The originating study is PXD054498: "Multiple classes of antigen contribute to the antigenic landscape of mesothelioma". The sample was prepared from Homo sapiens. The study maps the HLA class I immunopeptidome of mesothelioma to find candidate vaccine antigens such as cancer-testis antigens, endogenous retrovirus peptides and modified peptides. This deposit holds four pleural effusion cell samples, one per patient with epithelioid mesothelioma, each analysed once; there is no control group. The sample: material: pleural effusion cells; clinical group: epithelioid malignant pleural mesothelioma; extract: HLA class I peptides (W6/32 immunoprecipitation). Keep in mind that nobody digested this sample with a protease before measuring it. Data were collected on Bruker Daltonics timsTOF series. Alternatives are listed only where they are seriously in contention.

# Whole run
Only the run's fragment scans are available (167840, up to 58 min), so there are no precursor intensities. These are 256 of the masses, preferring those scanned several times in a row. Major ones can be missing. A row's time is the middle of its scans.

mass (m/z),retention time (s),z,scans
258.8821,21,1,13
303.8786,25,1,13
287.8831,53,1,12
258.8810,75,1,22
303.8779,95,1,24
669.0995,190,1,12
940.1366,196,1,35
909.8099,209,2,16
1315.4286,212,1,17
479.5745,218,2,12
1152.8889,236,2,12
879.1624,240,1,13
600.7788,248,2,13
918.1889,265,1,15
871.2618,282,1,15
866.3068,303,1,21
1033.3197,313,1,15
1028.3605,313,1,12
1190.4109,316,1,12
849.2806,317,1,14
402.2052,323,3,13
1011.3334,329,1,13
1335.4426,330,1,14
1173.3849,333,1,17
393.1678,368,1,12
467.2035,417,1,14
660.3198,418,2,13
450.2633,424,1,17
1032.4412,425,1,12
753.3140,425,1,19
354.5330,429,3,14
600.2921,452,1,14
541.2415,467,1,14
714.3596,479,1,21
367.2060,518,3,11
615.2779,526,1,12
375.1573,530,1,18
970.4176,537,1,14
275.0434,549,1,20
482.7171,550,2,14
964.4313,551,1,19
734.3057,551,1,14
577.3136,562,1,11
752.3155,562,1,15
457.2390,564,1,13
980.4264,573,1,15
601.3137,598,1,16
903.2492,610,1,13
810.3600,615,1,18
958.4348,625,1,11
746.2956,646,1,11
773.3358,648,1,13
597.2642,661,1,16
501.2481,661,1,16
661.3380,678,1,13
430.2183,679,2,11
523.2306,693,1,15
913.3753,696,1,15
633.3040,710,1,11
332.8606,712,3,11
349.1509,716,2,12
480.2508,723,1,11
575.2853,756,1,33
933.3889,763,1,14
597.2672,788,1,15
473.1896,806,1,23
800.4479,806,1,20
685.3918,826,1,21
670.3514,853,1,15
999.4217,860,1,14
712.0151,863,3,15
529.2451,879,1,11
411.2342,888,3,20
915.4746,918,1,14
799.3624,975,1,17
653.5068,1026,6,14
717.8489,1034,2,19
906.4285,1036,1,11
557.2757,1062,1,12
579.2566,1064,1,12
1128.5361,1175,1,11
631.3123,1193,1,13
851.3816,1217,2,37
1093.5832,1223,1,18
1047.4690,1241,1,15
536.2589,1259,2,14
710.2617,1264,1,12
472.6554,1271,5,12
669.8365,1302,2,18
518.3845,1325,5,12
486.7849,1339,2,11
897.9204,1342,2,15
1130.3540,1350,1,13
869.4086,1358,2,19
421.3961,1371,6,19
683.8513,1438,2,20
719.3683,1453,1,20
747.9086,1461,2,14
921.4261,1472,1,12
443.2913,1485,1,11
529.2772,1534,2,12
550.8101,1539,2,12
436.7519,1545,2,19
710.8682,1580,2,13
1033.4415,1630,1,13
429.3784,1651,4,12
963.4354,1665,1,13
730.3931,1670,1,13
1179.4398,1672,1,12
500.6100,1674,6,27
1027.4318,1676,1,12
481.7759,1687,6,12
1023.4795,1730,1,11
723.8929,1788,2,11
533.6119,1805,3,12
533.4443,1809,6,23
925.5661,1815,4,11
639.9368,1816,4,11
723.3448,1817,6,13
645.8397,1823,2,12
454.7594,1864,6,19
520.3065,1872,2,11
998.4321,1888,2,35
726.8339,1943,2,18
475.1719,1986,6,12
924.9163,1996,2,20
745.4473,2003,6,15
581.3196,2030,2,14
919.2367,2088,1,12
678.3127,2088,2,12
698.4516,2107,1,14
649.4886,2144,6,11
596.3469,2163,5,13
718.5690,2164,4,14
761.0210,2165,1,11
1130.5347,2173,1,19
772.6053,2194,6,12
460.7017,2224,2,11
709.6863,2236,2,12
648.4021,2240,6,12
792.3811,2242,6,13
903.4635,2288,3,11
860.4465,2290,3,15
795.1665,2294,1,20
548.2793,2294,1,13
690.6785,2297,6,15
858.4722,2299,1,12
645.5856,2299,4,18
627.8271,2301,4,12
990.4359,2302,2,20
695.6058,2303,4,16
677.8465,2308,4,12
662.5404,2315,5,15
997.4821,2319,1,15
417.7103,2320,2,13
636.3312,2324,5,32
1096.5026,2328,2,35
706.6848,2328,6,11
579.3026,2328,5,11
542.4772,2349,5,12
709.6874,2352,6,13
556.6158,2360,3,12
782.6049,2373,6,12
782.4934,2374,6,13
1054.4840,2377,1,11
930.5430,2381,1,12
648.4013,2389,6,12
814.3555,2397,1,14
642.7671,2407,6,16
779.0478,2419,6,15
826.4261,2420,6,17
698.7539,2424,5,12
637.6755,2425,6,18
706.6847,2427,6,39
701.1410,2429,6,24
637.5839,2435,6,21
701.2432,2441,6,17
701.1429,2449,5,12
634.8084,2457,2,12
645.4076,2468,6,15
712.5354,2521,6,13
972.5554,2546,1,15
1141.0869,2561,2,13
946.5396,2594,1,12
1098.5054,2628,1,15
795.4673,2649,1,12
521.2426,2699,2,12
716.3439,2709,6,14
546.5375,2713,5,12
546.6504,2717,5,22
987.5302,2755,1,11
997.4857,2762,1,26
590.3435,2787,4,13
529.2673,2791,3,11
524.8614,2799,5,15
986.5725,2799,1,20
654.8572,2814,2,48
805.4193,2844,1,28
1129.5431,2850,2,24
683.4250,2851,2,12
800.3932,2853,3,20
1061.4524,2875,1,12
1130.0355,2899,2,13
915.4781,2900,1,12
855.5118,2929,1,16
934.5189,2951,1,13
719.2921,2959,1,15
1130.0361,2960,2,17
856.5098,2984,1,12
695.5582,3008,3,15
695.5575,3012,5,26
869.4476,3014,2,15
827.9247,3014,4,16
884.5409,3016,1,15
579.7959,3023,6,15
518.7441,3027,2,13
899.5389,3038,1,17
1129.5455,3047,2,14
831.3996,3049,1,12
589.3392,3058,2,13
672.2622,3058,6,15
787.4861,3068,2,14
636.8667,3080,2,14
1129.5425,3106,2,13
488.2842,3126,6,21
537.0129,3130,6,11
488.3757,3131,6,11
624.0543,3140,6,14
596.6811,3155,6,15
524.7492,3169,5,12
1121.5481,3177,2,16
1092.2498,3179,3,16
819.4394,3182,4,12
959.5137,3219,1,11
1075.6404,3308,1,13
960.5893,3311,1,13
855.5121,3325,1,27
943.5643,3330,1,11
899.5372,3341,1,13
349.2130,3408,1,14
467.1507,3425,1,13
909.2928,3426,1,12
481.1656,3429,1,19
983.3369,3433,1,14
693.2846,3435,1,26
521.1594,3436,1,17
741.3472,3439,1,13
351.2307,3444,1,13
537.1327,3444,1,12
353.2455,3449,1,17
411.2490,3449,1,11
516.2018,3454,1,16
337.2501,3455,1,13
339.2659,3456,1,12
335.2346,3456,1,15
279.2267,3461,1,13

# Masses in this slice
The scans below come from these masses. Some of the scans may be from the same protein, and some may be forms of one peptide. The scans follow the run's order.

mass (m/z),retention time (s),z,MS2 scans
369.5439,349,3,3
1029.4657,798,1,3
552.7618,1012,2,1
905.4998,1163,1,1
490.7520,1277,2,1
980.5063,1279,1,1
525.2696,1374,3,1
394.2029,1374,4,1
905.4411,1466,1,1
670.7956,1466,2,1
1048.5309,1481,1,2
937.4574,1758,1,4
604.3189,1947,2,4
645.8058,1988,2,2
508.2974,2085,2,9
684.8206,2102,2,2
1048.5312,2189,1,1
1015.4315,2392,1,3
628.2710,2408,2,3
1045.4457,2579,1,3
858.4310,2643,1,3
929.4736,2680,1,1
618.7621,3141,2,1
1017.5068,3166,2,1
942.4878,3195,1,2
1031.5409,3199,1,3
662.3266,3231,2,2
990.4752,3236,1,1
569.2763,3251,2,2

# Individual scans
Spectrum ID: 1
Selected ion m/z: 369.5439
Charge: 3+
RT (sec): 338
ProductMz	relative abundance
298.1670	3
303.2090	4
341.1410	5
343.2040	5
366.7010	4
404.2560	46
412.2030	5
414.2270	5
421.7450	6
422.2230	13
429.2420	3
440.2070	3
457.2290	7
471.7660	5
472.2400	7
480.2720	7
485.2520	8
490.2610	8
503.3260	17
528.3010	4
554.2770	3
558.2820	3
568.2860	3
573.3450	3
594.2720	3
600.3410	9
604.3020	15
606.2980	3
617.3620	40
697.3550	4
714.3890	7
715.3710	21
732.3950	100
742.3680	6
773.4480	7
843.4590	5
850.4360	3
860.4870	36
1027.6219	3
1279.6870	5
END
Match: FVKDNVTKR, probability 0.99
Protein: Serine/threonine-protein phosphatase 6 regulatory ankyrin repeat subunit B (ANKRD44, Q8N8A2)
Ion assignments:
| m/z | ion |
|---|---|
| 303.21 | y2 |
| 366.70 | y6 2+ |
| 404.26 | y3 |
| 421.75 | y7-H2O 2+ |
| 457.23 | internal-VKDN |
| 471.77 | y8-NH3 2+ |
| 472.24 | b4-H2O |
| 480.27 | y8 2+ |
| 490.26 | b4 |
| 503.33 | y4 |
| 600.34 | y5-NH3 |
| 604.30 | b5 |
| 617.36 | y5 |
| 714.39 | y6-H2O |
| 715.37 | y6-NH3 |
| 732.40 | y6 |
| 843.46 | y7-NH3 |
| 860.49 | y7 |

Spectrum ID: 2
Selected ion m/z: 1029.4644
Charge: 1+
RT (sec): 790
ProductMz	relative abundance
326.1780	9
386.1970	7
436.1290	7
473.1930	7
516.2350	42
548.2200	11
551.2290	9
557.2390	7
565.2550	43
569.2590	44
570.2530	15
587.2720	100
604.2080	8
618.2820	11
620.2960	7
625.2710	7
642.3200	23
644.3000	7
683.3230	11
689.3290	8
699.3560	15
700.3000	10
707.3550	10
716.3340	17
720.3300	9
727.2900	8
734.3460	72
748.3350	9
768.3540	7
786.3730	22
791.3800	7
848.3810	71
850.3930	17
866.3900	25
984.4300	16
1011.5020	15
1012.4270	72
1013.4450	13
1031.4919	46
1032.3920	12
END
Match: NESGKAFNY, probability 0.99
Protein: Zinc finger protein 845 (ZNF845, Q96IR2) (or a close relative)
Ion assignments:
| m/z | ion |
|---|---|
| 516.24 | b5 |
| 569.26 | b6-H2O |
| 570.25 | b6-NH3 |
| 587.27 | b6 |
| 642.32 | y5 |
| 699.36 | y6 |
| 716.33 | b7-H2O |
| 734.35 | b7 |
| 768.35 | y7-H2O |
| 786.37 | y7 |
| 848.38 | b8 |
| 1012.43 | precursor-NH3 |
| 1013.45 | precursor-NH3 isotope |

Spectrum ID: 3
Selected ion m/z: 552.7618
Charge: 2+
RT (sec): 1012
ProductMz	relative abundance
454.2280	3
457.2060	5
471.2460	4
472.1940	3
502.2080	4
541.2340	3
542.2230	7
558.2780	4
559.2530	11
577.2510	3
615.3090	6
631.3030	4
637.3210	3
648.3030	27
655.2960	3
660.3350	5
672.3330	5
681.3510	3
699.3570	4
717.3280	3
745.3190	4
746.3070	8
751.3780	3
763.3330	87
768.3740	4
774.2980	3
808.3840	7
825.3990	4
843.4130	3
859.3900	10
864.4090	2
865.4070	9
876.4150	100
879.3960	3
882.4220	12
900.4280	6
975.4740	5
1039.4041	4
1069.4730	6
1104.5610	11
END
Match: EVIDKNSGGW, probability 0.99
Protein: SH3 and PX domain-containing protein 2A (SH3PXD2A, Q5TCZ1)
Ion assignments:
| m/z | ion |
|---|---|
| 471.25 | internal-IDKN |
| 502.21 | y5-H2O |
| 648.30 | y6 |
| 681.35 | b6-H2O |
| 699.36 | b6 |
| 745.32 | y7-H2O |
| 746.31 | y7-NH3 |
| 763.33 | y7 |
| 768.37 | b7-H2O |
| 825.40 | b8-H2O |
| 843.41 | b8 |
| 859.39 | y8-NH3 |
| 876.42 | y8 |
| 882.42 | b9-H2O |
| 900.43 | b9 |
| 975.47 | y9 |

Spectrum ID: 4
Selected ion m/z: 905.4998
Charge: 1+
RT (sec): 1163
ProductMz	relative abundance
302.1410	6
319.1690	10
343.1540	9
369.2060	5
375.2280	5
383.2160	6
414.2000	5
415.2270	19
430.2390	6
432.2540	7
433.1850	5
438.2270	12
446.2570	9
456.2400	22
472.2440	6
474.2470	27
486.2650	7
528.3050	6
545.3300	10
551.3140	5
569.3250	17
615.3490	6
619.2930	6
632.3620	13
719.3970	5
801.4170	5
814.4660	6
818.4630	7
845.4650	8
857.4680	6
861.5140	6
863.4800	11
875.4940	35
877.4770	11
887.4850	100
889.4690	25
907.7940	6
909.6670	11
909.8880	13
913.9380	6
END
Match: SVSSLISGR, probability 0.99
Protein: Leucine zipper putative tumor suppressor 2 (LZTS2, Q9BRK4)
Ion assignments:
| m/z | ion |
|---|---|
| 319.17 | y3 |
| 343.15 | b4-H2O |
| 415.23 | y4-NH3 |
| 432.25 | y4 |
| 446.26 | a5 |
| 456.24 | b5-H2O |
| 474.25 | b5 |
| 528.31 | y5-NH3 |
| 545.33 | y5 |
| 569.33 | b6-H2O |
| 615.35 | y6-NH3 |
| 632.36 | y6 |
| 719.40 | y7 |
| 801.42 | y8-NH3 |
| 818.46 | y8 |
| 887.49 | precursor-H2O |

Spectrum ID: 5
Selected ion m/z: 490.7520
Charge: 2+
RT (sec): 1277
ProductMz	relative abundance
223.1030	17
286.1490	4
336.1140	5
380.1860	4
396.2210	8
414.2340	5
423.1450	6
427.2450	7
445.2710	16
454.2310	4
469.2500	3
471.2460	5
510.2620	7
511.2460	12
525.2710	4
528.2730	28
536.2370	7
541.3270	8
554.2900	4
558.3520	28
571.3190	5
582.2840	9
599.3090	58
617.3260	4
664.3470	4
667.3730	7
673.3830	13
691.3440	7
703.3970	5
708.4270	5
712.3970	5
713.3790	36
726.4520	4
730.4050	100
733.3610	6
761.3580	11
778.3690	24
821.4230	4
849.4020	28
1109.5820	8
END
Match: SYGDLKNAI, probability 0.99
Protein: Serine/arginine-rich splicing factor 5 (SRSF5, Q13243)
Ion assignments:
| m/z | ion |
|---|---|
| 223.10 | a2 |
| 336.11 | internal-YGD |
| 414.23 | internal-GDLK |
| 423.15 | b4 |
| 445.27 | y4 |
| 471.25 | internal-DLKN |
| 536.24 | b5 |
| 541.33 | y5-NH3 |
| 558.35 | y5 |
| 664.35 | b6 |
| 673.38 | y6 |
| 712.40 | y7-H2O |
| 713.38 | y7-NH3 |
| 730.41 | y7 |
| 761.36 | b7-NH3 |
| 778.37 | b7 |
| 849.40 | b8 |

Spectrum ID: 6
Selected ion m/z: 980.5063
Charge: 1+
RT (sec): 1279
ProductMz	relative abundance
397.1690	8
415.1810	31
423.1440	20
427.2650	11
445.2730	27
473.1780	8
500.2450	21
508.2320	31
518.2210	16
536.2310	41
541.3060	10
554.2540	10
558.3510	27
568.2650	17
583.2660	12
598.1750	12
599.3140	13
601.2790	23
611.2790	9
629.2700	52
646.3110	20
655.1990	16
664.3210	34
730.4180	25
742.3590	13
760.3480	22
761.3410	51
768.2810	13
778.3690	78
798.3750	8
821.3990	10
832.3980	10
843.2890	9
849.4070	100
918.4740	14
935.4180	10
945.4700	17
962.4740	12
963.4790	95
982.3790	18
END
Same neutral mass as scan 5, in a different charge state and at about the same time. The peaks in common include scan 5's b4, b5, b7, b8, y4, y5 and y7.
Match: SYGDLKNAI, probability 0.99
Protein: Serine/arginine-rich splicing factor 5 (SRSF5, Q13243)
Ion assignments:
| m/z | ion |
|---|---|
| 423.14 | b4 |
| 427.27 | y4-H2O |
| 445.27 | y4 |
| 508.23 | a5 |
| 518.22 | b5-H2O |
| 536.23 | b5 |
| 558.35 | y5 |
| 646.31 | b6-H2O |
| 664.32 | b6 |
| 730.42 | y7 |
| 760.35 | b7-H2O |
| 761.34 | b7-NH3 |
| 778.37 | b7 |
| 821.40 | a8 |
| 832.40 | b8-NH3 |
| 849.41 | b8 |
| 962.47 | precursor-H2O |
| 963.48 | precursor-NH3 |

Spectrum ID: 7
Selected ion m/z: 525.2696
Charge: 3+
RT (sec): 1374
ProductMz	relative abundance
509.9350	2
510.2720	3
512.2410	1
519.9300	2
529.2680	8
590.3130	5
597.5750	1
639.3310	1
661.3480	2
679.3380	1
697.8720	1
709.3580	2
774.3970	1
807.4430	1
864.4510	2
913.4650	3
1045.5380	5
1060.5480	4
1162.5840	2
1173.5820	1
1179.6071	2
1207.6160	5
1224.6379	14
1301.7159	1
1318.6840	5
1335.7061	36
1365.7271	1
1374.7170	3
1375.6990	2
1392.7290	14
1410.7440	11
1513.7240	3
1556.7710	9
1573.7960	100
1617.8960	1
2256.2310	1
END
Match: REKDVERFFKGY, probability 0.99
Protein: Serine/arginine-rich splicing factor 5 (SRSF5, Q13243)
Ion assignments:
| m/z | ion |
|---|---|
| 512.24 | b4-NH3 |
| 529.27 | b4 |
| 709.36 | y11 2+ |
| 1045.54 | y8 |
| 1060.55 | b8 |
| 1179.61 | a9 |
| 1207.62 | b9 |
| 1318.68 | b10-NH3 |
| 1335.71 | b10 |
| 1374.72 | b11-H2O |
| 1375.70 | b11-NH3 |
| 1392.73 | b11 |
| 1573.80 | precursor |

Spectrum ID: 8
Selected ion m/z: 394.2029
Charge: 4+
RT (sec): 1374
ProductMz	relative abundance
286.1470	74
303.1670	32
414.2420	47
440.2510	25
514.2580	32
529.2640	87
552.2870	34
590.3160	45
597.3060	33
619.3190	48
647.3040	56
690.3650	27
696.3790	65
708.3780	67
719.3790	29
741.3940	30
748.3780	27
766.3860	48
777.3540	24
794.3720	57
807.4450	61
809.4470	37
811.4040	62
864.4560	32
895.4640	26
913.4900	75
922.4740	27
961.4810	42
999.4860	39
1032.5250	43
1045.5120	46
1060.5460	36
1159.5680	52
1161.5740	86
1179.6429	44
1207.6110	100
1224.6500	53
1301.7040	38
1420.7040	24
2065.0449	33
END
The same neutral mass as scan 7, at another charge and at about the same time. The peaks in common include scan 7's b4, b8 and b9.
Match: REKDVERFFKGY, probability 0.98
Protein: Serine/arginine-rich splicing factor 5 (SRSF5, Q13243)
Ion assignments:
| m/z | ion |
|---|---|
| 286.15 | b2 |
| 414.24 | b3 |
| 514.26 | y4 |
| 529.26 | b4 |
| 895.46 | b7-H2O |
| 913.49 | b7 |
| 1045.51 | y8 |
| 1060.55 | b8 |
| 1207.61 | b9 |

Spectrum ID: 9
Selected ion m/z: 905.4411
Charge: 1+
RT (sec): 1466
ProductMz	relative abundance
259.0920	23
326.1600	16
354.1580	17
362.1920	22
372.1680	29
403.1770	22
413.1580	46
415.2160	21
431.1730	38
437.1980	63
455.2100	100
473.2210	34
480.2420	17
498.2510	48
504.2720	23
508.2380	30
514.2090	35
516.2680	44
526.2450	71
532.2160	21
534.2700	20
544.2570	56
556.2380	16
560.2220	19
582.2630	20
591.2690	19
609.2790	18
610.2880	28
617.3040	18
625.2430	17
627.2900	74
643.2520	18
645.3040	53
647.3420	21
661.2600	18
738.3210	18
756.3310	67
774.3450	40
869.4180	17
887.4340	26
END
Match: EEITATEI, probability 0.98
Protein: Leucine zipper putative tumor suppressor 2 (LZTS2, Q9BRK4)
Ion assignments:
| m/z | ion |
|---|---|
| 259.09 | b2 |
| 362.19 | y3 |
| 372.17 | b3 |
| 403.18 | internal-TATE |
| 415.22 | y4-H2O |
| 455.21 | b4-H2O |
| 473.22 | b4 |
| 516.27 | y5-H2O |
| 526.25 | b5-H2O |
| 534.27 | y5 |
| 544.26 | b5 |
| 617.30 | a6 |
| 627.29 | b6-H2O |
| 645.30 | b6 |
| 647.34 | y6 |
| 756.33 | b7-H2O |
| 774.35 | b7 |
| 887.43 | precursor-H2O |

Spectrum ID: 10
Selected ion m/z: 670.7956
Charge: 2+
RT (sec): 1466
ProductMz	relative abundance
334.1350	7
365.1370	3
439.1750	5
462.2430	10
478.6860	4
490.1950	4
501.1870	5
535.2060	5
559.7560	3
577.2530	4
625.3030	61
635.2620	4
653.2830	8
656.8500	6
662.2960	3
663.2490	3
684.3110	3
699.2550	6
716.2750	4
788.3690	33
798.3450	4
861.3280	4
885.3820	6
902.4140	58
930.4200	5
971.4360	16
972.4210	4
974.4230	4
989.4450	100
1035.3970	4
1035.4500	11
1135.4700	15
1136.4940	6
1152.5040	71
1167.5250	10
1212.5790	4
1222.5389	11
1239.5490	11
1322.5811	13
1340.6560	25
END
Match: TSYSNYYRTW, probability 0.99
Protein: Sterol O-acyltransferase 1 (SOAT1, P35610)
Ion assignments:
| m/z | ion |
|---|---|
| 334.14 | b3-H2O |
| 439.18 | b4 |
| 462.24 | y3 |
| 535.21 | b5-H2O |
| 559.76 | b9-H2O 2+ |
| 625.30 | y4 |
| 662.30 | precursor-NH3 2+ |
| 699.26 | b6-NH3 |
| 716.28 | b6 |
| 788.37 | y5 |
| 861.33 | b7-H2O |
| 885.38 | y6-NH3 |
| 902.41 | y6 |
| 971.44 | y7-H2O |
| 972.42 | y7-NH3 |
| 989.45 | y7 |
| 1035.45 | b8 |
| 1135.47 | y8-NH3 |
| 1136.49 | b9 |
| 1152.50 | y8 |
| 1239.55 | y9 |

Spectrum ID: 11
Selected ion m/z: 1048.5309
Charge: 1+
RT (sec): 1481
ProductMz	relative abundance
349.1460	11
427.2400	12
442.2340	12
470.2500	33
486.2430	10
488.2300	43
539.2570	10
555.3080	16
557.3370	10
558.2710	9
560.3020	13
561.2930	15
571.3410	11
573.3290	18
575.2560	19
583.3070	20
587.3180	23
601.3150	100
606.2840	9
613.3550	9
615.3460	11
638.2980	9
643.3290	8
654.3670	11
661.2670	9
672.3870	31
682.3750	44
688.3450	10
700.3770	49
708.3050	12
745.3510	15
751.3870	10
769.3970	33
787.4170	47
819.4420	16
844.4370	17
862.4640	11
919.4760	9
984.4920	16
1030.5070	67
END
Match: ETKEIVSGW, probability 0.99
Protein: Myosin phosphatase Rho-interacting protein (MPRIP, Q6WCQ1)
Ion assignments:
| m/z | ion |
|---|---|
| 349.15 | y3 |
| 488.23 | b4 |
| 561.29 | y5 |
| 583.31 | b5-H2O |
| 601.32 | b5 |
| 672.39 | a6 |
| 682.38 | b6-H2O |
| 700.38 | b6 |
| 769.40 | b7-H2O |
| 787.42 | b7 |
| 844.44 | b8 |
| 919.48 | y8 |
| 1030.51 | precursor-H2O |

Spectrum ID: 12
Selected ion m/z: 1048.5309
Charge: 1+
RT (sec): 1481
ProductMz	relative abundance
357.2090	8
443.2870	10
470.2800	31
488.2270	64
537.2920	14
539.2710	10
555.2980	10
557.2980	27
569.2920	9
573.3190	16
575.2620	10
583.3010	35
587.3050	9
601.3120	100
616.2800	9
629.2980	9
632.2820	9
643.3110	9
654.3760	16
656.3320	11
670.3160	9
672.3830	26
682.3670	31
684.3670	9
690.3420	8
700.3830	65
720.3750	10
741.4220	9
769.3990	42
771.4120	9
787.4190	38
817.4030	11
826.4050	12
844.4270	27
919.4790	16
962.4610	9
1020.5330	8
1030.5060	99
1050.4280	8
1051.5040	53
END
Same precursor as scan 11 and at about the same time. Shared peaks include scan 11's b4, b5, b6, b7, b8 and y8.
Match: ETKEIVSGW, probability 0.99
Protein: Myosin phosphatase Rho-interacting protein (MPRIP, Q6WCQ1)
Ion assignments:
| m/z | ion |
|---|---|
| 357.21 | internal-IVSG |
| 488.23 | b4 |
| 573.32 | a5 |
| 583.30 | b5-H2O |
| 601.31 | b5 |
| 672.38 | a6 |
| 682.37 | b6-H2O |
| 690.34 | y6 |
| 700.38 | b6 |
| 769.40 | b7-H2O |
| 787.42 | b7 |
| 826.41 | b8-H2O |
| 844.43 | b8 |
| 919.48 | y8 |
| 1030.51 | precursor-H2O |

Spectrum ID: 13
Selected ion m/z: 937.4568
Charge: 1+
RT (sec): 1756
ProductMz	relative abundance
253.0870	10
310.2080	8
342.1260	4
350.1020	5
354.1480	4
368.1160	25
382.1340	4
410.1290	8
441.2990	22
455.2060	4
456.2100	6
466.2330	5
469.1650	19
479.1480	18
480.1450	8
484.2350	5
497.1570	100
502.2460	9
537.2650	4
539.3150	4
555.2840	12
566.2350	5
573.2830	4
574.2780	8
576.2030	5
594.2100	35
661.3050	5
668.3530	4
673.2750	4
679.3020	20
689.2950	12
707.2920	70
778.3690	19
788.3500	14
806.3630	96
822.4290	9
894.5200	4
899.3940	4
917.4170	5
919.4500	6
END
Match: DHDEPIVL, probability 0.99
Protein: Cell migration-inducing and hyaluronan-binding protein (CEMIP, Q8WUJ3)
Ion assignments:
| m/z | ion |
|---|---|
| 253.09 | b2 |
| 310.21 | internal-PIV |
| 342.13 | internal-DEP |
| 368.12 | b3 |
| 382.13 | internal-HDE |
| 441.30 | y4 |
| 455.21 | internal-DEPI |
| 469.17 | a4 |
| 479.15 | b4-H2O |
| 480.15 | b4-H2O isotope |
| 497.16 | b4 |
| 576.20 | b5-H2O |
| 594.21 | b5 |
| 679.30 | a6 |
| 707.29 | b6 |
| 778.37 | a7 |
| 788.35 | b7-H2O |
| 806.36 | b7 |
| 822.43 | y7 |
| 919.45 | precursor-H2O |

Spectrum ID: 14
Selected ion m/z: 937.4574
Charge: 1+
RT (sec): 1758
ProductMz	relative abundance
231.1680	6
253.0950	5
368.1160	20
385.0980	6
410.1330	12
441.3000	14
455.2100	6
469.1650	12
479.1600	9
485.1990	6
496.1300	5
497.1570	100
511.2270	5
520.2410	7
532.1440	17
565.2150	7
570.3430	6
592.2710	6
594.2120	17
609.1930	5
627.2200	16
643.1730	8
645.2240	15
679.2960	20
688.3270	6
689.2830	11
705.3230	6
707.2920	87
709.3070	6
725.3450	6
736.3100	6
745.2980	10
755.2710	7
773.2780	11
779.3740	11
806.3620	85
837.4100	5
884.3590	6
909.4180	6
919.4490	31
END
The same precursor as scan 13 and at about the same time. Recurring here: that scan's b3, b4, b5, b6, b7 and y4.
Match: DHDEPIVL, probability 0.99
Protein: Cell migration-inducing and hyaluronan-binding protein (CEMIP, Q8WUJ3)
Ion assignments:
| m/z | ion |
|---|---|
| 231.17 | y2 |
| 253.10 | internal-HD |
| 368.12 | b3 |
| 441.30 | y4 |
| 455.21 | internal-DEPI |
| 469.17 | a4 |
| 497.16 | b4 |
| 570.34 | y5 |
| 594.21 | b5 |
| 679.30 | a6 |
| 689.28 | b6-H2O |
| 707.29 | b6 |
| 806.36 | b7 |
| 919.45 | precursor-H2O |

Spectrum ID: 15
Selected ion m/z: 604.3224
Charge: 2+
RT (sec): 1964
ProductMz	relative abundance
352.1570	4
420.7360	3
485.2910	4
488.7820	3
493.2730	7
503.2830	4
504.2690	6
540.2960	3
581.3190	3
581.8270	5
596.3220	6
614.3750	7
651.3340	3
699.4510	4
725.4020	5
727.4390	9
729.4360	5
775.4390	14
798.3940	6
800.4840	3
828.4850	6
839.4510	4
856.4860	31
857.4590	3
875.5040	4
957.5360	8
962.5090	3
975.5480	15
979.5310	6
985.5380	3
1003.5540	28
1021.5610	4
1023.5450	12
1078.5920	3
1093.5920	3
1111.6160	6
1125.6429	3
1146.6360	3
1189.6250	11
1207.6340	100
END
Match: EVTRKLEFW, probability 0.99
Protein: Kinesin-like protein KIF13B (KIF13B, Q9NQT8)
Ion assignments:
| m/z | ion |
|---|---|
| 352.16 | y2 |
| 493.27 | b8-H2O 2+ |
| 614.38 | b5 |
| 699.45 | a6 |
| 727.44 | b6 |
| 828.49 | a7 |
| 839.45 | b7-NH3 |
| 856.49 | b7 |
| 962.51 | y7-NH3 |
| 975.55 | a8 |
| 979.53 | y7 |
| 985.54 | b8-H2O |
| 1003.55 | b8 |
| 1078.59 | y8 |
| 1207.63 | precursor |

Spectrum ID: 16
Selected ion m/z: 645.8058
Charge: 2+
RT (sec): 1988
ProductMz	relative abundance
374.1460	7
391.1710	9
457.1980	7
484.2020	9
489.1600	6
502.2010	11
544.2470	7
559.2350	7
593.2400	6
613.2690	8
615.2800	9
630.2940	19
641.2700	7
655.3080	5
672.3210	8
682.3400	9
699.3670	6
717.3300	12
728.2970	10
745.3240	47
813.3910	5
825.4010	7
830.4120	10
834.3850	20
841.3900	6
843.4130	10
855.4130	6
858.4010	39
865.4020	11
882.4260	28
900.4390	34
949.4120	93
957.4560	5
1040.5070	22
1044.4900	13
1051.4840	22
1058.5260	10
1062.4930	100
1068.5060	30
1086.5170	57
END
Against scan 3, the neutral mass is about 186.09 Da heavier. Shared peaks include scan 3's b6, b8 and b9. Shifted by that mass: that scan's y6 to 834.39 (y7 here), y7 to 949.41 (y8 here), y8 to 1062.49 (y9 here).
Match: EVIDKNSGGWW, probability 0.99
Protein: SH3 and PX domain-containing protein 2A (SH3PXD2A, Q5TCZ1)
Ion assignments:
| m/z | ion |
|---|---|
| 391.17 | y2 |
| 682.34 | b6-NH3 |
| 699.37 | b6 |
| 825.40 | b8-H2O |
| 834.39 | y7 |
| 843.41 | b8 |
| 882.43 | b9-H2O |
| 900.44 | b9 |
| 949.41 | y8 |
| 1044.49 | y9-H2O |
| 1058.53 | a10 |
| 1062.49 | y9 |
| 1068.51 | b10-H2O |
| 1086.52 | b10 |

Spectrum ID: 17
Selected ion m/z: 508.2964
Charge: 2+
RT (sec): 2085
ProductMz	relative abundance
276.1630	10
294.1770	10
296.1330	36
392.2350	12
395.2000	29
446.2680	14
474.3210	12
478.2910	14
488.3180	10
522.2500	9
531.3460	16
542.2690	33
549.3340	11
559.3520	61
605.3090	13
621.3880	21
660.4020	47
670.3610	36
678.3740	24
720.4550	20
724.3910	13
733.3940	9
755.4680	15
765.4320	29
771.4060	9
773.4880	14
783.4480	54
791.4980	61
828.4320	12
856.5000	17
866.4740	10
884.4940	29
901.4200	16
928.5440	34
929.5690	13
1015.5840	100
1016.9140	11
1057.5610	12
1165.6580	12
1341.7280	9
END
Match: SHAVFKITL, probability 0.99
Protein: Kinesin-like protein KIF13B (KIF13B, Q9NQT8)
Ion assignments:
| m/z | ion |
|---|---|
| 296.13 | b3 |
| 392.24 | b7 2+ |
| 395.20 | b4 |
| 446.27 | internal-AVFK |
| 474.32 | y4 |
| 488.32 | internal-VFKI |
| 542.27 | b5 |
| 621.39 | y5 |
| 670.36 | b6 |
| 720.46 | y6 |
| 765.43 | b7-H2O |
| 773.49 | y7-H2O |
| 783.45 | b7 |
| 791.50 | y7 |
| 856.50 | a8 |
| 866.47 | b8-H2O |
| 884.49 | b8 |
| 928.54 | y8 |
| 1015.58 | precursor |
Probably mixed in: EPIEAIAKF, 2+, precursor 509.28. Ions: y2 294.18, y4 478.29, y5 549.33, y6 678.37, b7 724.39

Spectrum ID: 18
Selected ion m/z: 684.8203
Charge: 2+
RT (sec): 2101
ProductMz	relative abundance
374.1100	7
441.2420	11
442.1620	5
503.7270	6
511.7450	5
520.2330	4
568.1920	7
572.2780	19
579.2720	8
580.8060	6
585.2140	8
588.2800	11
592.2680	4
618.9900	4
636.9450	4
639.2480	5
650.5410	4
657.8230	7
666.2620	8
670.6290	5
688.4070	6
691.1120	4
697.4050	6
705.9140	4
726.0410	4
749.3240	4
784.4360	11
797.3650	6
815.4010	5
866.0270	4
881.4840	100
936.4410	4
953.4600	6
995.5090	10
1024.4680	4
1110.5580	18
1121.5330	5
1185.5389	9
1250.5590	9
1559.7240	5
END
Match: EEDNPVIRSYF, probability 0.99
Protein: Kinesin-like protein KIF13B (KIF13B, Q9NQT8)
Ion assignments:
| m/z | ion |
|---|---|
| 374.11 | b3 |
| 441.24 | y7 2+ |
| 511.75 | b9-H2O 2+ |
| 568.19 | b5-NH3 |
| 572.28 | y4 |
| 585.21 | b5 |
| 666.26 | b6-H2O |
| 784.44 | y6 |
| 797.37 | b7 |
| 881.48 | y7 |
| 936.44 | b8-NH3 |
| 953.46 | b8 |
| 995.51 | y8 |
| 1110.56 | y9 |
| 1185.54 | b10-H2O |

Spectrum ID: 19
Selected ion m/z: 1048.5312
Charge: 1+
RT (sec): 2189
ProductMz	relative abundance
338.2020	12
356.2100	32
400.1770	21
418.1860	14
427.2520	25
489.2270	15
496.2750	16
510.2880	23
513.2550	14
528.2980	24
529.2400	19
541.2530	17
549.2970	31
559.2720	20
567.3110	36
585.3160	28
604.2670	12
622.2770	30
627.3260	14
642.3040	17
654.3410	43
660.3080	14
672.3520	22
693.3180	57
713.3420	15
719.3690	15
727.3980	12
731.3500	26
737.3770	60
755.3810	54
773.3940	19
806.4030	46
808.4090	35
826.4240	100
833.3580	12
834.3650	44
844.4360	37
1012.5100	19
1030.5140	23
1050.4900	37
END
Match: EILATGSTAW, probability 0.99
Protein: tRNA methyltransferase 10 homolog B (TRMT10B, Q6PF06)
Ion assignments:
| m/z | ion |
|---|---|
| 356.21 | b3 |
| 427.25 | b4 |
| 510.29 | b5-H2O |
| 528.30 | b5 |
| 567.31 | b6-H2O |
| 585.32 | b6 |
| 604.27 | y6-H2O |
| 622.28 | y6 |
| 654.34 | b7-H2O |
| 672.35 | b7 |
| 693.32 | y7 |
| 755.38 | b8-H2O |
| 773.39 | b8 |
| 806.40 | y8 |
| 826.42 | b9-H2O |
| 844.44 | b9 |
| 1030.51 | precursor-H2O |

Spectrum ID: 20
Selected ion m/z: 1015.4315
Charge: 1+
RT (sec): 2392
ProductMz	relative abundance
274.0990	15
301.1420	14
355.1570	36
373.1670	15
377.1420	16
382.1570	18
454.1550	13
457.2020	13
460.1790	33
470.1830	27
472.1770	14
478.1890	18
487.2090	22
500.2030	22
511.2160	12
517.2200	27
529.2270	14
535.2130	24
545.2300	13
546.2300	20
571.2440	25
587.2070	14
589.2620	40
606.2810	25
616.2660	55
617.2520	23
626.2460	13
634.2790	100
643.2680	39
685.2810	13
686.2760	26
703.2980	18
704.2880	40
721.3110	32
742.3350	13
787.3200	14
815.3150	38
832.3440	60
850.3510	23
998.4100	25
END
Match: DASVNFSEF, probability 0.99
Protein: High mobility group protein B1 (HMGB1, P09429) (or a close relative)
Ion assignments:
| m/z | ion |
|---|---|
| 274.10 | b3 |
| 355.16 | b4-H2O |
| 373.17 | b4 |
| 382.16 | y3 |
| 470.18 | b5-NH3 |
| 478.19 | internal-NFSE |
| 487.21 | b5 |
| 511.22 | y4-H2O |
| 529.23 | y4 |
| 606.28 | a6 |
| 616.27 | b6-H2O |
| 617.25 | b6-NH3 |
| 626.25 | y5-NH3 |
| 634.28 | b6 |
| 643.27 | y5 |
| 703.30 | b7-H2O |
| 704.29 | b7-NH3 |
| 721.31 | b7 |
| 742.34 | y6 |
| 832.34 | b8-H2O |
| 850.35 | b8 |
| 998.41 | precursor-NH3 |

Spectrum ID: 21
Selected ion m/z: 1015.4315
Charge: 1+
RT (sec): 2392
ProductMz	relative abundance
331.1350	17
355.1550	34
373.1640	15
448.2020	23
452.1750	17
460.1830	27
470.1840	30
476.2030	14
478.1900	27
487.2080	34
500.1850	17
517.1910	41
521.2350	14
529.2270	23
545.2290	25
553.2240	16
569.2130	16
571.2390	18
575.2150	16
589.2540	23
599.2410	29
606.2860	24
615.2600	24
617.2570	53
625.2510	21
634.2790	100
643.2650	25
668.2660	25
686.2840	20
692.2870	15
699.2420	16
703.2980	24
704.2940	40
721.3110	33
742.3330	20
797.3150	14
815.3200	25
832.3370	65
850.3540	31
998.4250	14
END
The same precursor as scan 20 and at about the same time. Shared peaks include scan 20's b4, b5, b6, b7, b8, y4, y5 and y6.
Match: DASVNFSEF, probability 0.99
Protein: High mobility group protein B1 (HMGB1, P09429) (or a close relative)
Ion assignments:
| m/z | ion |
|---|---|
| 355.16 | b4-H2O |
| 373.16 | b4 |
| 470.18 | b5-NH3 |
| 478.19 | internal-NFSE |
| 487.21 | b5 |
| 529.23 | y4 |
| 606.29 | a6 |
| 617.26 | b6-NH3 |
| 625.25 | y5-H2O |
| 634.28 | b6 |
| 643.27 | y5 |
| 703.30 | b7-H2O |
| 704.29 | b7-NH3 |
| 721.31 | b7 |
| 742.33 | y6 |
| 832.34 | b8-H2O |
| 850.35 | b8 |

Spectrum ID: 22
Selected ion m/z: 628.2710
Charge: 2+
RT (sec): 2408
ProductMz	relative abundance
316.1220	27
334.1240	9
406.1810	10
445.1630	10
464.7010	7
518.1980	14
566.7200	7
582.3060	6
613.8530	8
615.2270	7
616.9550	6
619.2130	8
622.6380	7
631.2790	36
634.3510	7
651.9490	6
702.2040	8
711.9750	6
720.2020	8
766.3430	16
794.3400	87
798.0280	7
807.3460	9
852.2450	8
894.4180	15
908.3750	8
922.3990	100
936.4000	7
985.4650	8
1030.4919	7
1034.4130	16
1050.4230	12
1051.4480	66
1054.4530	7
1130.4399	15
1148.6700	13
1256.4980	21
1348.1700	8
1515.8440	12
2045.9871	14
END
Match: DMRDLYQEW, probability 0.99
Protein: Kinesin-like protein KIF13B (KIF13B, Q9NQT8) (or a close relative)
Ion assignments:
| m/z | ion |
|---|---|
| 316.12 | y2-H2O |
| 445.16 | y3-NH3 |
| 518.20 | b4 |
| 631.28 | b5 |
| 766.34 | a6 |
| 794.34 | b6 |
| 922.40 | b7 |
| 1034.41 | b8-NH3 |
| 1051.45 | b8 |

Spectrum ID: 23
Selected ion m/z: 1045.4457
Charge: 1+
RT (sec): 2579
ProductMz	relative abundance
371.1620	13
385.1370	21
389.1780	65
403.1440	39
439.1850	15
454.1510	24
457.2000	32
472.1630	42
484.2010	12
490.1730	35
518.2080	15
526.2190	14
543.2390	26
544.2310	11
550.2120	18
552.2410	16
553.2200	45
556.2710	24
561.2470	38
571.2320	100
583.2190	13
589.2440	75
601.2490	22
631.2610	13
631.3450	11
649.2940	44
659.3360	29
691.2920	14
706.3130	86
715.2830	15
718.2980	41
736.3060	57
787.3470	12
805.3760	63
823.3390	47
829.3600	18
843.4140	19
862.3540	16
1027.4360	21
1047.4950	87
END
Match: SEADSVFSGF, probability 0.99
Protein: Complement C1q subcomponent subunit A (C1QA, P02745)
Ion assignments:
| m/z | ion |
|---|---|
| 403.14 | b4 |
| 457.20 | y4 |
| 472.16 | b5-H2O |
| 490.17 | b5 |
| 556.27 | y5 |
| 561.25 | a6 |
| 571.23 | b6-H2O |
| 589.24 | b6 |
| 718.30 | b7-H2O |
| 736.31 | b7 |
| 823.34 | b8 |
| 829.36 | y8 |
| 862.35 | b9-H2O |
| 1027.44 | precursor-H2O |

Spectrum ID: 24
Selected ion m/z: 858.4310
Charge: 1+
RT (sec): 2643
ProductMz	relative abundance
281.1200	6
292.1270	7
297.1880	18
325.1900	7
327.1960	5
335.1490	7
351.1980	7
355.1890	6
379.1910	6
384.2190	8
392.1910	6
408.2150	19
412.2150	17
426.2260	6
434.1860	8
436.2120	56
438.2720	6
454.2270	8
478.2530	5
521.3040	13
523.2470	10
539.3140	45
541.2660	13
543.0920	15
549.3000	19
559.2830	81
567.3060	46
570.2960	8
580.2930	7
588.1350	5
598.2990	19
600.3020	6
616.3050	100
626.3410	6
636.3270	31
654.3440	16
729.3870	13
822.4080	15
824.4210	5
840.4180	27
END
Match: ELGPGLSW, probability 0.99
Protein: NF-kappa-B inhibitor beta (NFKBIB, Q15653)
Ion assignments:
| m/z | ion |
|---|---|
| 292.13 | y2 |
| 325.19 | internal-LGPG |
| 355.19 | internal-PGLS |
| 379.19 | b4-H2O |
| 426.23 | a5 |
| 436.21 | b5-H2O |
| 454.23 | b5 |
| 539.31 | a6 |
| 549.30 | b6-H2O |
| 559.28 | y5 |
| 567.31 | b6 |
| 598.30 | y6-H2O |
| 616.31 | y6 |
| 626.34 | a7 |
| 636.33 | b7-H2O |
| 654.34 | b7 |
| 729.39 | y7 |
| 840.42 | precursor-H2O |

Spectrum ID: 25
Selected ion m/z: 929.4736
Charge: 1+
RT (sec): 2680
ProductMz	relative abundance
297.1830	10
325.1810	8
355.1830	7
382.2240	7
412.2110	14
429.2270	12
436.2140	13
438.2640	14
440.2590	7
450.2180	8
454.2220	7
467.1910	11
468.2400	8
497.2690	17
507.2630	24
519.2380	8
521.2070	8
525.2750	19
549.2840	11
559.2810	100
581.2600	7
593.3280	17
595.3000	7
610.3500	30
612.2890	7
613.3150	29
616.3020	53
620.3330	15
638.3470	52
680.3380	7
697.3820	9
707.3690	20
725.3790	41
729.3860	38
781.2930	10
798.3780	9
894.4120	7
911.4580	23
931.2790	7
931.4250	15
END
Relative to scan 24, this peptide measures about 71.04 Da heavier. Recurring here: scan 24's y5, y6 and y7. Moved by the same mass: scan 24's b6 to 638.35 (b7 here), b7 to 725.38 (b8 here).
Match: AELGPGLSW, probability 0.99
Protein: NF-kappa-B inhibitor beta (NFKBIB, Q15653)
Ion assignments:
| m/z | ion |
|---|---|
| 325.18 | internal-LGPG |
| 468.24 | b5 |
| 559.28 | y5 |
| 610.35 | a7 |
| 616.30 | y6 |
| 620.33 | b7-H2O |
| 638.35 | b7 |
| 697.38 | a8 |
| 707.37 | b8-H2O |
| 725.38 | b8 |
| 729.39 | y7 |
| 911.46 | precursor-H2O |

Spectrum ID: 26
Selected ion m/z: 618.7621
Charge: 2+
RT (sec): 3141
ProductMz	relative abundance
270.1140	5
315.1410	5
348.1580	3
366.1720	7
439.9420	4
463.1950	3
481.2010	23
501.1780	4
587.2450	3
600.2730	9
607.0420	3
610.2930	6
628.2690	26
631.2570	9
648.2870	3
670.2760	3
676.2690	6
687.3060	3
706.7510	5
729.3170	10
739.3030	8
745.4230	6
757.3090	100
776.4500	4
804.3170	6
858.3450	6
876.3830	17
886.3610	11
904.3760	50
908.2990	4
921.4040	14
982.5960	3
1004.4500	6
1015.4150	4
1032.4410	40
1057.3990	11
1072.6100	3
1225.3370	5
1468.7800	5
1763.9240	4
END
Match: DIHDFEFQW, probability 0.95
Protein: Zinc finger protein 845 (ZNF845, Q96IR2) (or a close relative)
Ion assignments:
| m/z | ion |
|---|---|
| 315.14 | y2-H2O |
| 366.17 | b3 |
| 463.20 | b4-H2O |
| 481.20 | b4 |
| 600.27 | a5 |
| 628.27 | b5 |
| 729.32 | a6 |
| 739.30 | b6-H2O |
| 757.31 | b6 |
| 876.38 | a7 |
| 886.36 | b7-H2O |
| 904.38 | b7 |
| 1004.45 | a8 |
| 1015.42 | b8-NH3 |
| 1032.44 | b8 |

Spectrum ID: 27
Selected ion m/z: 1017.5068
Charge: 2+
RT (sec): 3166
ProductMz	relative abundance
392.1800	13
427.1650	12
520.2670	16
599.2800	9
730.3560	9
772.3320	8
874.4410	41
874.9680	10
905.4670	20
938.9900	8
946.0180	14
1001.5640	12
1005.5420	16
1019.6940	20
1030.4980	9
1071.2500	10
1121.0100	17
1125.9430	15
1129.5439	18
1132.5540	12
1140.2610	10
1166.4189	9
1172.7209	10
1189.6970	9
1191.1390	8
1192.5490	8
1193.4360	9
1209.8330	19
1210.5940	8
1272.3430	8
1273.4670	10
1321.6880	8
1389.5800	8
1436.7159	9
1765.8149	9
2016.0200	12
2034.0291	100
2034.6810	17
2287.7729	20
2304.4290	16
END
Match: ASQPDVDGFLVGGASLKPEF, probability 0.90
Protein: Triosephosphate isomerase (TPI1, P60174)
Ion assignments:
| m/z | ion |
|---|---|
| 392.18 | y3 |
| 520.27 | y4 |
| 874.44 | y17 2+ |
| 905.47 | y9 |
| 1030.50 | b10 |
| 1129.54 | b11 |
| 1321.69 | y13 |
| 1436.72 | y14 |

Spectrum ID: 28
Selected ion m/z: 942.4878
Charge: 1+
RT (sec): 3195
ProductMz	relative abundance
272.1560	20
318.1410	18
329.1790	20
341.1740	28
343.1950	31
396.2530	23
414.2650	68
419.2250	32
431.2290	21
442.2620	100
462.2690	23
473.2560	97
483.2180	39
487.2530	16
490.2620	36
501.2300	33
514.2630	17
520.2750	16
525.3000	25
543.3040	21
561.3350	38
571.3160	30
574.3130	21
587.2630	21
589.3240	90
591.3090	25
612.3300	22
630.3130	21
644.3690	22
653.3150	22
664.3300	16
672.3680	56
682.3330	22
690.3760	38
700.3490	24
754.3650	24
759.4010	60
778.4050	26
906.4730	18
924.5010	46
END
Match: AVTGLFTSF, probability 0.99
Protein: Protein O-mannosyl-transferase TMTC2 (TMTC2, Q8N394)
Ion assignments:
| m/z | ion |
|---|---|
| 272.16 | b3 |
| 329.18 | b4 |
| 414.27 | a5 |
| 419.23 | internal-TGLF |
| 442.26 | b5 |
| 483.22 | y4-H2O |
| 501.23 | y4 |
| 561.34 | a6 |
| 571.32 | b6-H2O |
| 589.32 | b6 |
| 672.37 | b7-H2O |
| 690.38 | b7 |
| 754.37 | y7-H2O |
| 759.40 | b8-H2O |

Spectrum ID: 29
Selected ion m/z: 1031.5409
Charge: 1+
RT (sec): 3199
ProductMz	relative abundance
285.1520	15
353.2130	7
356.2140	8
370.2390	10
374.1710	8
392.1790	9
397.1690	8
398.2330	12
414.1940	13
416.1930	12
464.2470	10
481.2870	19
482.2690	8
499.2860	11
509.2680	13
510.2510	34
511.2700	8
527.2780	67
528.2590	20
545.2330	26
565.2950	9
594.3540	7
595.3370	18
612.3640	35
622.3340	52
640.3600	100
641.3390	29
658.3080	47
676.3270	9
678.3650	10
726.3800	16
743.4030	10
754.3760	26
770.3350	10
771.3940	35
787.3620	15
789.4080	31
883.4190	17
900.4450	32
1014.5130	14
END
Match: EIIGNIMEI, probability 0.99
Protein: SH3 and PX domain-containing protein 2A (SH3PXD2A, Q5TCZ1)
Ion assignments:
| m/z | ion |
|---|---|
| 285.15 | internal-IGN |
| 356.21 | b3 |
| 374.17 | y3-H2O |
| 392.18 | y3 |
| 398.23 | internal-IIGN |
| 416.19 | internal-GNIM |
| 499.29 | a5 |
| 509.27 | b5-H2O |
| 510.25 | b5-NH3 |
| 527.28 | b5 |
| 612.36 | a6 |
| 640.36 | b6 |
| 658.31 | y6-H2O |
| 676.33 | y6 |
| 743.40 | a7 |
| 754.38 | b7-NH3 |
| 771.39 | b7 |
| 789.41 | y7 |
| 883.42 | b8-NH3 |
| 900.45 | b8 |
| 1014.51 | precursor-NH3 |

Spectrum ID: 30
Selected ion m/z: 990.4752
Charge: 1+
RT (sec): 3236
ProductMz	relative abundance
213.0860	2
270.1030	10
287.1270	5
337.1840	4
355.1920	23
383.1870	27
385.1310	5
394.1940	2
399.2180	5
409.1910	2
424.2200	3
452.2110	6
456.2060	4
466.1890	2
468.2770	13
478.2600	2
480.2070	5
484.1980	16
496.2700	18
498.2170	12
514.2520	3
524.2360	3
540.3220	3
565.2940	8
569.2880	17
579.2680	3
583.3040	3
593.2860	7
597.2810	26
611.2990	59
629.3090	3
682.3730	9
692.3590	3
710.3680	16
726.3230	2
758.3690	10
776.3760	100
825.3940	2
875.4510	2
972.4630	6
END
Match: DVPDGILDF, probability 0.99
Protein: Transmembrane and coiled-coil domain protein 3 (TMCC3, Q9ULS5)
Ion assignments:
| m/z | ion |
|---|---|
| 213.09 | internal-PD |
| 270.10 | internal-PDG |
| 383.19 | internal-PDGI |
| 394.19 | y3 |
| 399.22 | internal-DGIL |
| 456.21 | a5 |
| 466.19 | b5-H2O |
| 484.20 | b5 |
| 496.27 | internal-PDGIL |
| 569.29 | a6 |
| 579.27 | b6-H2O |
| 597.28 | b6 |
| 611.30 | internal-PDGILD |
| 682.37 | a7 |
| 692.36 | b7-H2O |
| 710.37 | b7 |
| 758.37 | y7-H2O |
| 776.38 | y7 |
| 825.39 | b8 |
| 875.45 | y8 |
| 972.46 | precursor-H2O |

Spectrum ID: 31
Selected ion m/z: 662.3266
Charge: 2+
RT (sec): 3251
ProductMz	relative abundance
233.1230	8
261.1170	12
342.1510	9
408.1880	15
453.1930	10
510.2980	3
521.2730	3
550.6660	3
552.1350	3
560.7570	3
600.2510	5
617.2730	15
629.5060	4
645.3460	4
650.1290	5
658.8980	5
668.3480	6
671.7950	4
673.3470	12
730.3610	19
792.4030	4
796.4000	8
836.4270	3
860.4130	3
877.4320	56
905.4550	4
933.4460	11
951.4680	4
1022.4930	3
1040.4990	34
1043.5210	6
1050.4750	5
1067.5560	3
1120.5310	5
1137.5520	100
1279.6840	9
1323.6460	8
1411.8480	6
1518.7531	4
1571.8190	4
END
Match: SVPYFLFQHW, probability 0.99
Protein: Sterol O-acyltransferase 1 (SOAT1, P35610)
Ion assignments:
| m/z | ion |
|---|---|
| 233.12 | internal-PY-CO |
| 261.12 | internal-PY |
| 342.15 | y2 |
| 408.19 | internal-PYF |
| 453.19 | y3-NH3 |
| 521.27 | internal-PYFL |
| 560.76 | y8-NH3 2+ |
| 600.25 | y4-NH3 |
| 617.27 | y4 |
| 668.35 | internal-PYFLF |
| 730.36 | y5 |
| 796.40 | internal-PYFLFQ |
| 836.43 | b7-H2O |
| 860.41 | y6-NH3 |
| 877.43 | y6 |
| 1040.50 | y7 |
| 1120.53 | y8-NH3 |
| 1137.55 | y8 |
| 1323.65 | precursor |

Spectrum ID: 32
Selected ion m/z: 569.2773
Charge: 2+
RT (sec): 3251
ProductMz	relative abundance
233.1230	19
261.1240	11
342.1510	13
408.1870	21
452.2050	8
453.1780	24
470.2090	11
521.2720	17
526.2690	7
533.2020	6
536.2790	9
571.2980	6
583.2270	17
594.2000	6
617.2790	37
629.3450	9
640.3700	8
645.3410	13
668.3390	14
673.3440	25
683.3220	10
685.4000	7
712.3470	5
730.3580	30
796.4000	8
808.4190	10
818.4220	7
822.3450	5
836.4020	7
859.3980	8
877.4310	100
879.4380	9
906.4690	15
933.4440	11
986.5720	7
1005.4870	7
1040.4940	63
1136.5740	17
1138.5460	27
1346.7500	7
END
Relative to scan 31, this peptide measures about 186.10 Da lighter. Shared peaks include scan 31's y2, y4, y5, y6 and y7.
Match: PYFLFQHW, probability 0.99
Protein: Sterol O-acyltransferase 1 (SOAT1, P35610)
Ion assignments:
| m/z | ion |
|---|---|
| 233.12 | a2 |
| 261.12 | b2 |
| 342.15 | y2 |
| 408.19 | b3 |
| 452.21 | y3-H2O |
| 453.18 | y3-NH3 |
| 470.21 | y3 |
| 521.27 | b4 |
| 526.27 | internal-LFQH |
| 536.28 | internal-FLFQ |
| 617.28 | y4 |
| 668.34 | b5 |
| 730.36 | y5 |
| 796.40 | b6 |
| 877.43 | y6 |
| 933.44 | b7 |
| 1040.49 | y7 |

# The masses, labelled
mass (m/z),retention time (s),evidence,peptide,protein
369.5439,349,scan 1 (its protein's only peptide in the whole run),FVKDNVTKR,ANKRD44 (rests on one peptide)
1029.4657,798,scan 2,NESGKAFNY,ZNF845 (or a close relative)
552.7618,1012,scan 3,EVIDKNSGGW,SH3PXD2A
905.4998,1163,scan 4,SVSSLISGR,LZTS2
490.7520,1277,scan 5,SYGDLKNAI,SRSF5
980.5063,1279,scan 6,SYGDLKNAI,SRSF5
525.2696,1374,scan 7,REKDVERFFKGY,SRSF5
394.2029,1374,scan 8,REKDVERFFKGY,SRSF5
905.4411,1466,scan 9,EEITATEI,LZTS2
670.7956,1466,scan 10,TSYSNYYRTW,SOAT1
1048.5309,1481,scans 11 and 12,ETKEIVSGW,MPRIP
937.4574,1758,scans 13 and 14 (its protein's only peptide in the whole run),DHDEPIVL,CEMIP (rests on one peptide)
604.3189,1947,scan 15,EVTRKLEFW,KIF13B
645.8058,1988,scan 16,EVIDKNSGGWW,SH3PXD2A
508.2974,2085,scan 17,SHAVFKITL,KIF13B
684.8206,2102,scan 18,EEDNPVIRSYF,KIF13B
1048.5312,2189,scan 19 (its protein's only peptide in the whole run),EILATGSTAW,TRMT10B (rests on one peptide)
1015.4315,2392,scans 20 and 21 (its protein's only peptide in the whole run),DASVNFSEF,HMGB1 (or a close relative) (rests on one peptide)
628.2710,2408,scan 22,DMRDLYQEW,KIF13B (or a close relative)
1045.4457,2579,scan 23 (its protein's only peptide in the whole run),SEADSVFSGF,C1QA (rests on one peptide)
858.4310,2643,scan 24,ELGPGLSW,NFKBIB
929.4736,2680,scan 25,AELGPGLSW,NFKBIB
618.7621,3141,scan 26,DIHDFEFQW,ZNF845 (or a close relative)
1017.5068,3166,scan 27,ASQPDVDGFLVGGASLKPEF,TPI1
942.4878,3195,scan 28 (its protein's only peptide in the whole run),AVTGLFTSF,TMTC2 (rests on one peptide)
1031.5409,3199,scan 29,EIIGNIMEI,SH3PXD2A
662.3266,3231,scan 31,SVPYFLFQHW,SOAT1
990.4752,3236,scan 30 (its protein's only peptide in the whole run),DVPDGILDF,TMCC3 (rests on one peptide)
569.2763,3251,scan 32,PYFLFQHW,SOAT1

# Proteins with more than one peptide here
- Scans 2 and 26: 2 peptides of Zinc finger protein 845 (ZNF845, Q96IR2). These scans cover residues 93-101 and 218-226 of its 970 residues. Each could also come from a close relative.
- Scans 3, 16 and 29: 3 peptides of SH3 and PX domain-containing protein 2A (SH3PXD2A, Q5TCZ1). These scans cover residues 339-347 and 476-486 of its 1133 residues.
- Scans 4 and 9: 2 peptides of Leucine zipper putative tumor suppressor 2 (LZTS2, Q9BRK4). These scans cover residues 28-36 and 662-669 of its 669 residues.
- Scans 5, 6, 7 and 8: 2 peptides of Serine/arginine-rich splicing factor 5 (SRSF5, Q13243). These scans cover residues 16-27 and 153-161 of its 272 residues.
- Scans 10, 31 and 32: 3 peptides of Sterol O-acyltransferase 1 (SOAT1, P35610). These scans cover residues 197-206 and 411-420 of its 550 residues.
- Scans 15, 17, 18 and 22: 4 peptides of Kinesin-like protein KIF13B (KIF13B, Q9NQT8). These scans cover residues 222-230, 762-770, 774-784 and 984-992 of its 1826 residues. 1 of the peptides could also come from a close relative.
- Scans 24 and 25: 2 peptides of NF-kappa-B inhibitor beta (NFKBIB, Q15653). These scans cover residues 38-46 of its 356 residues.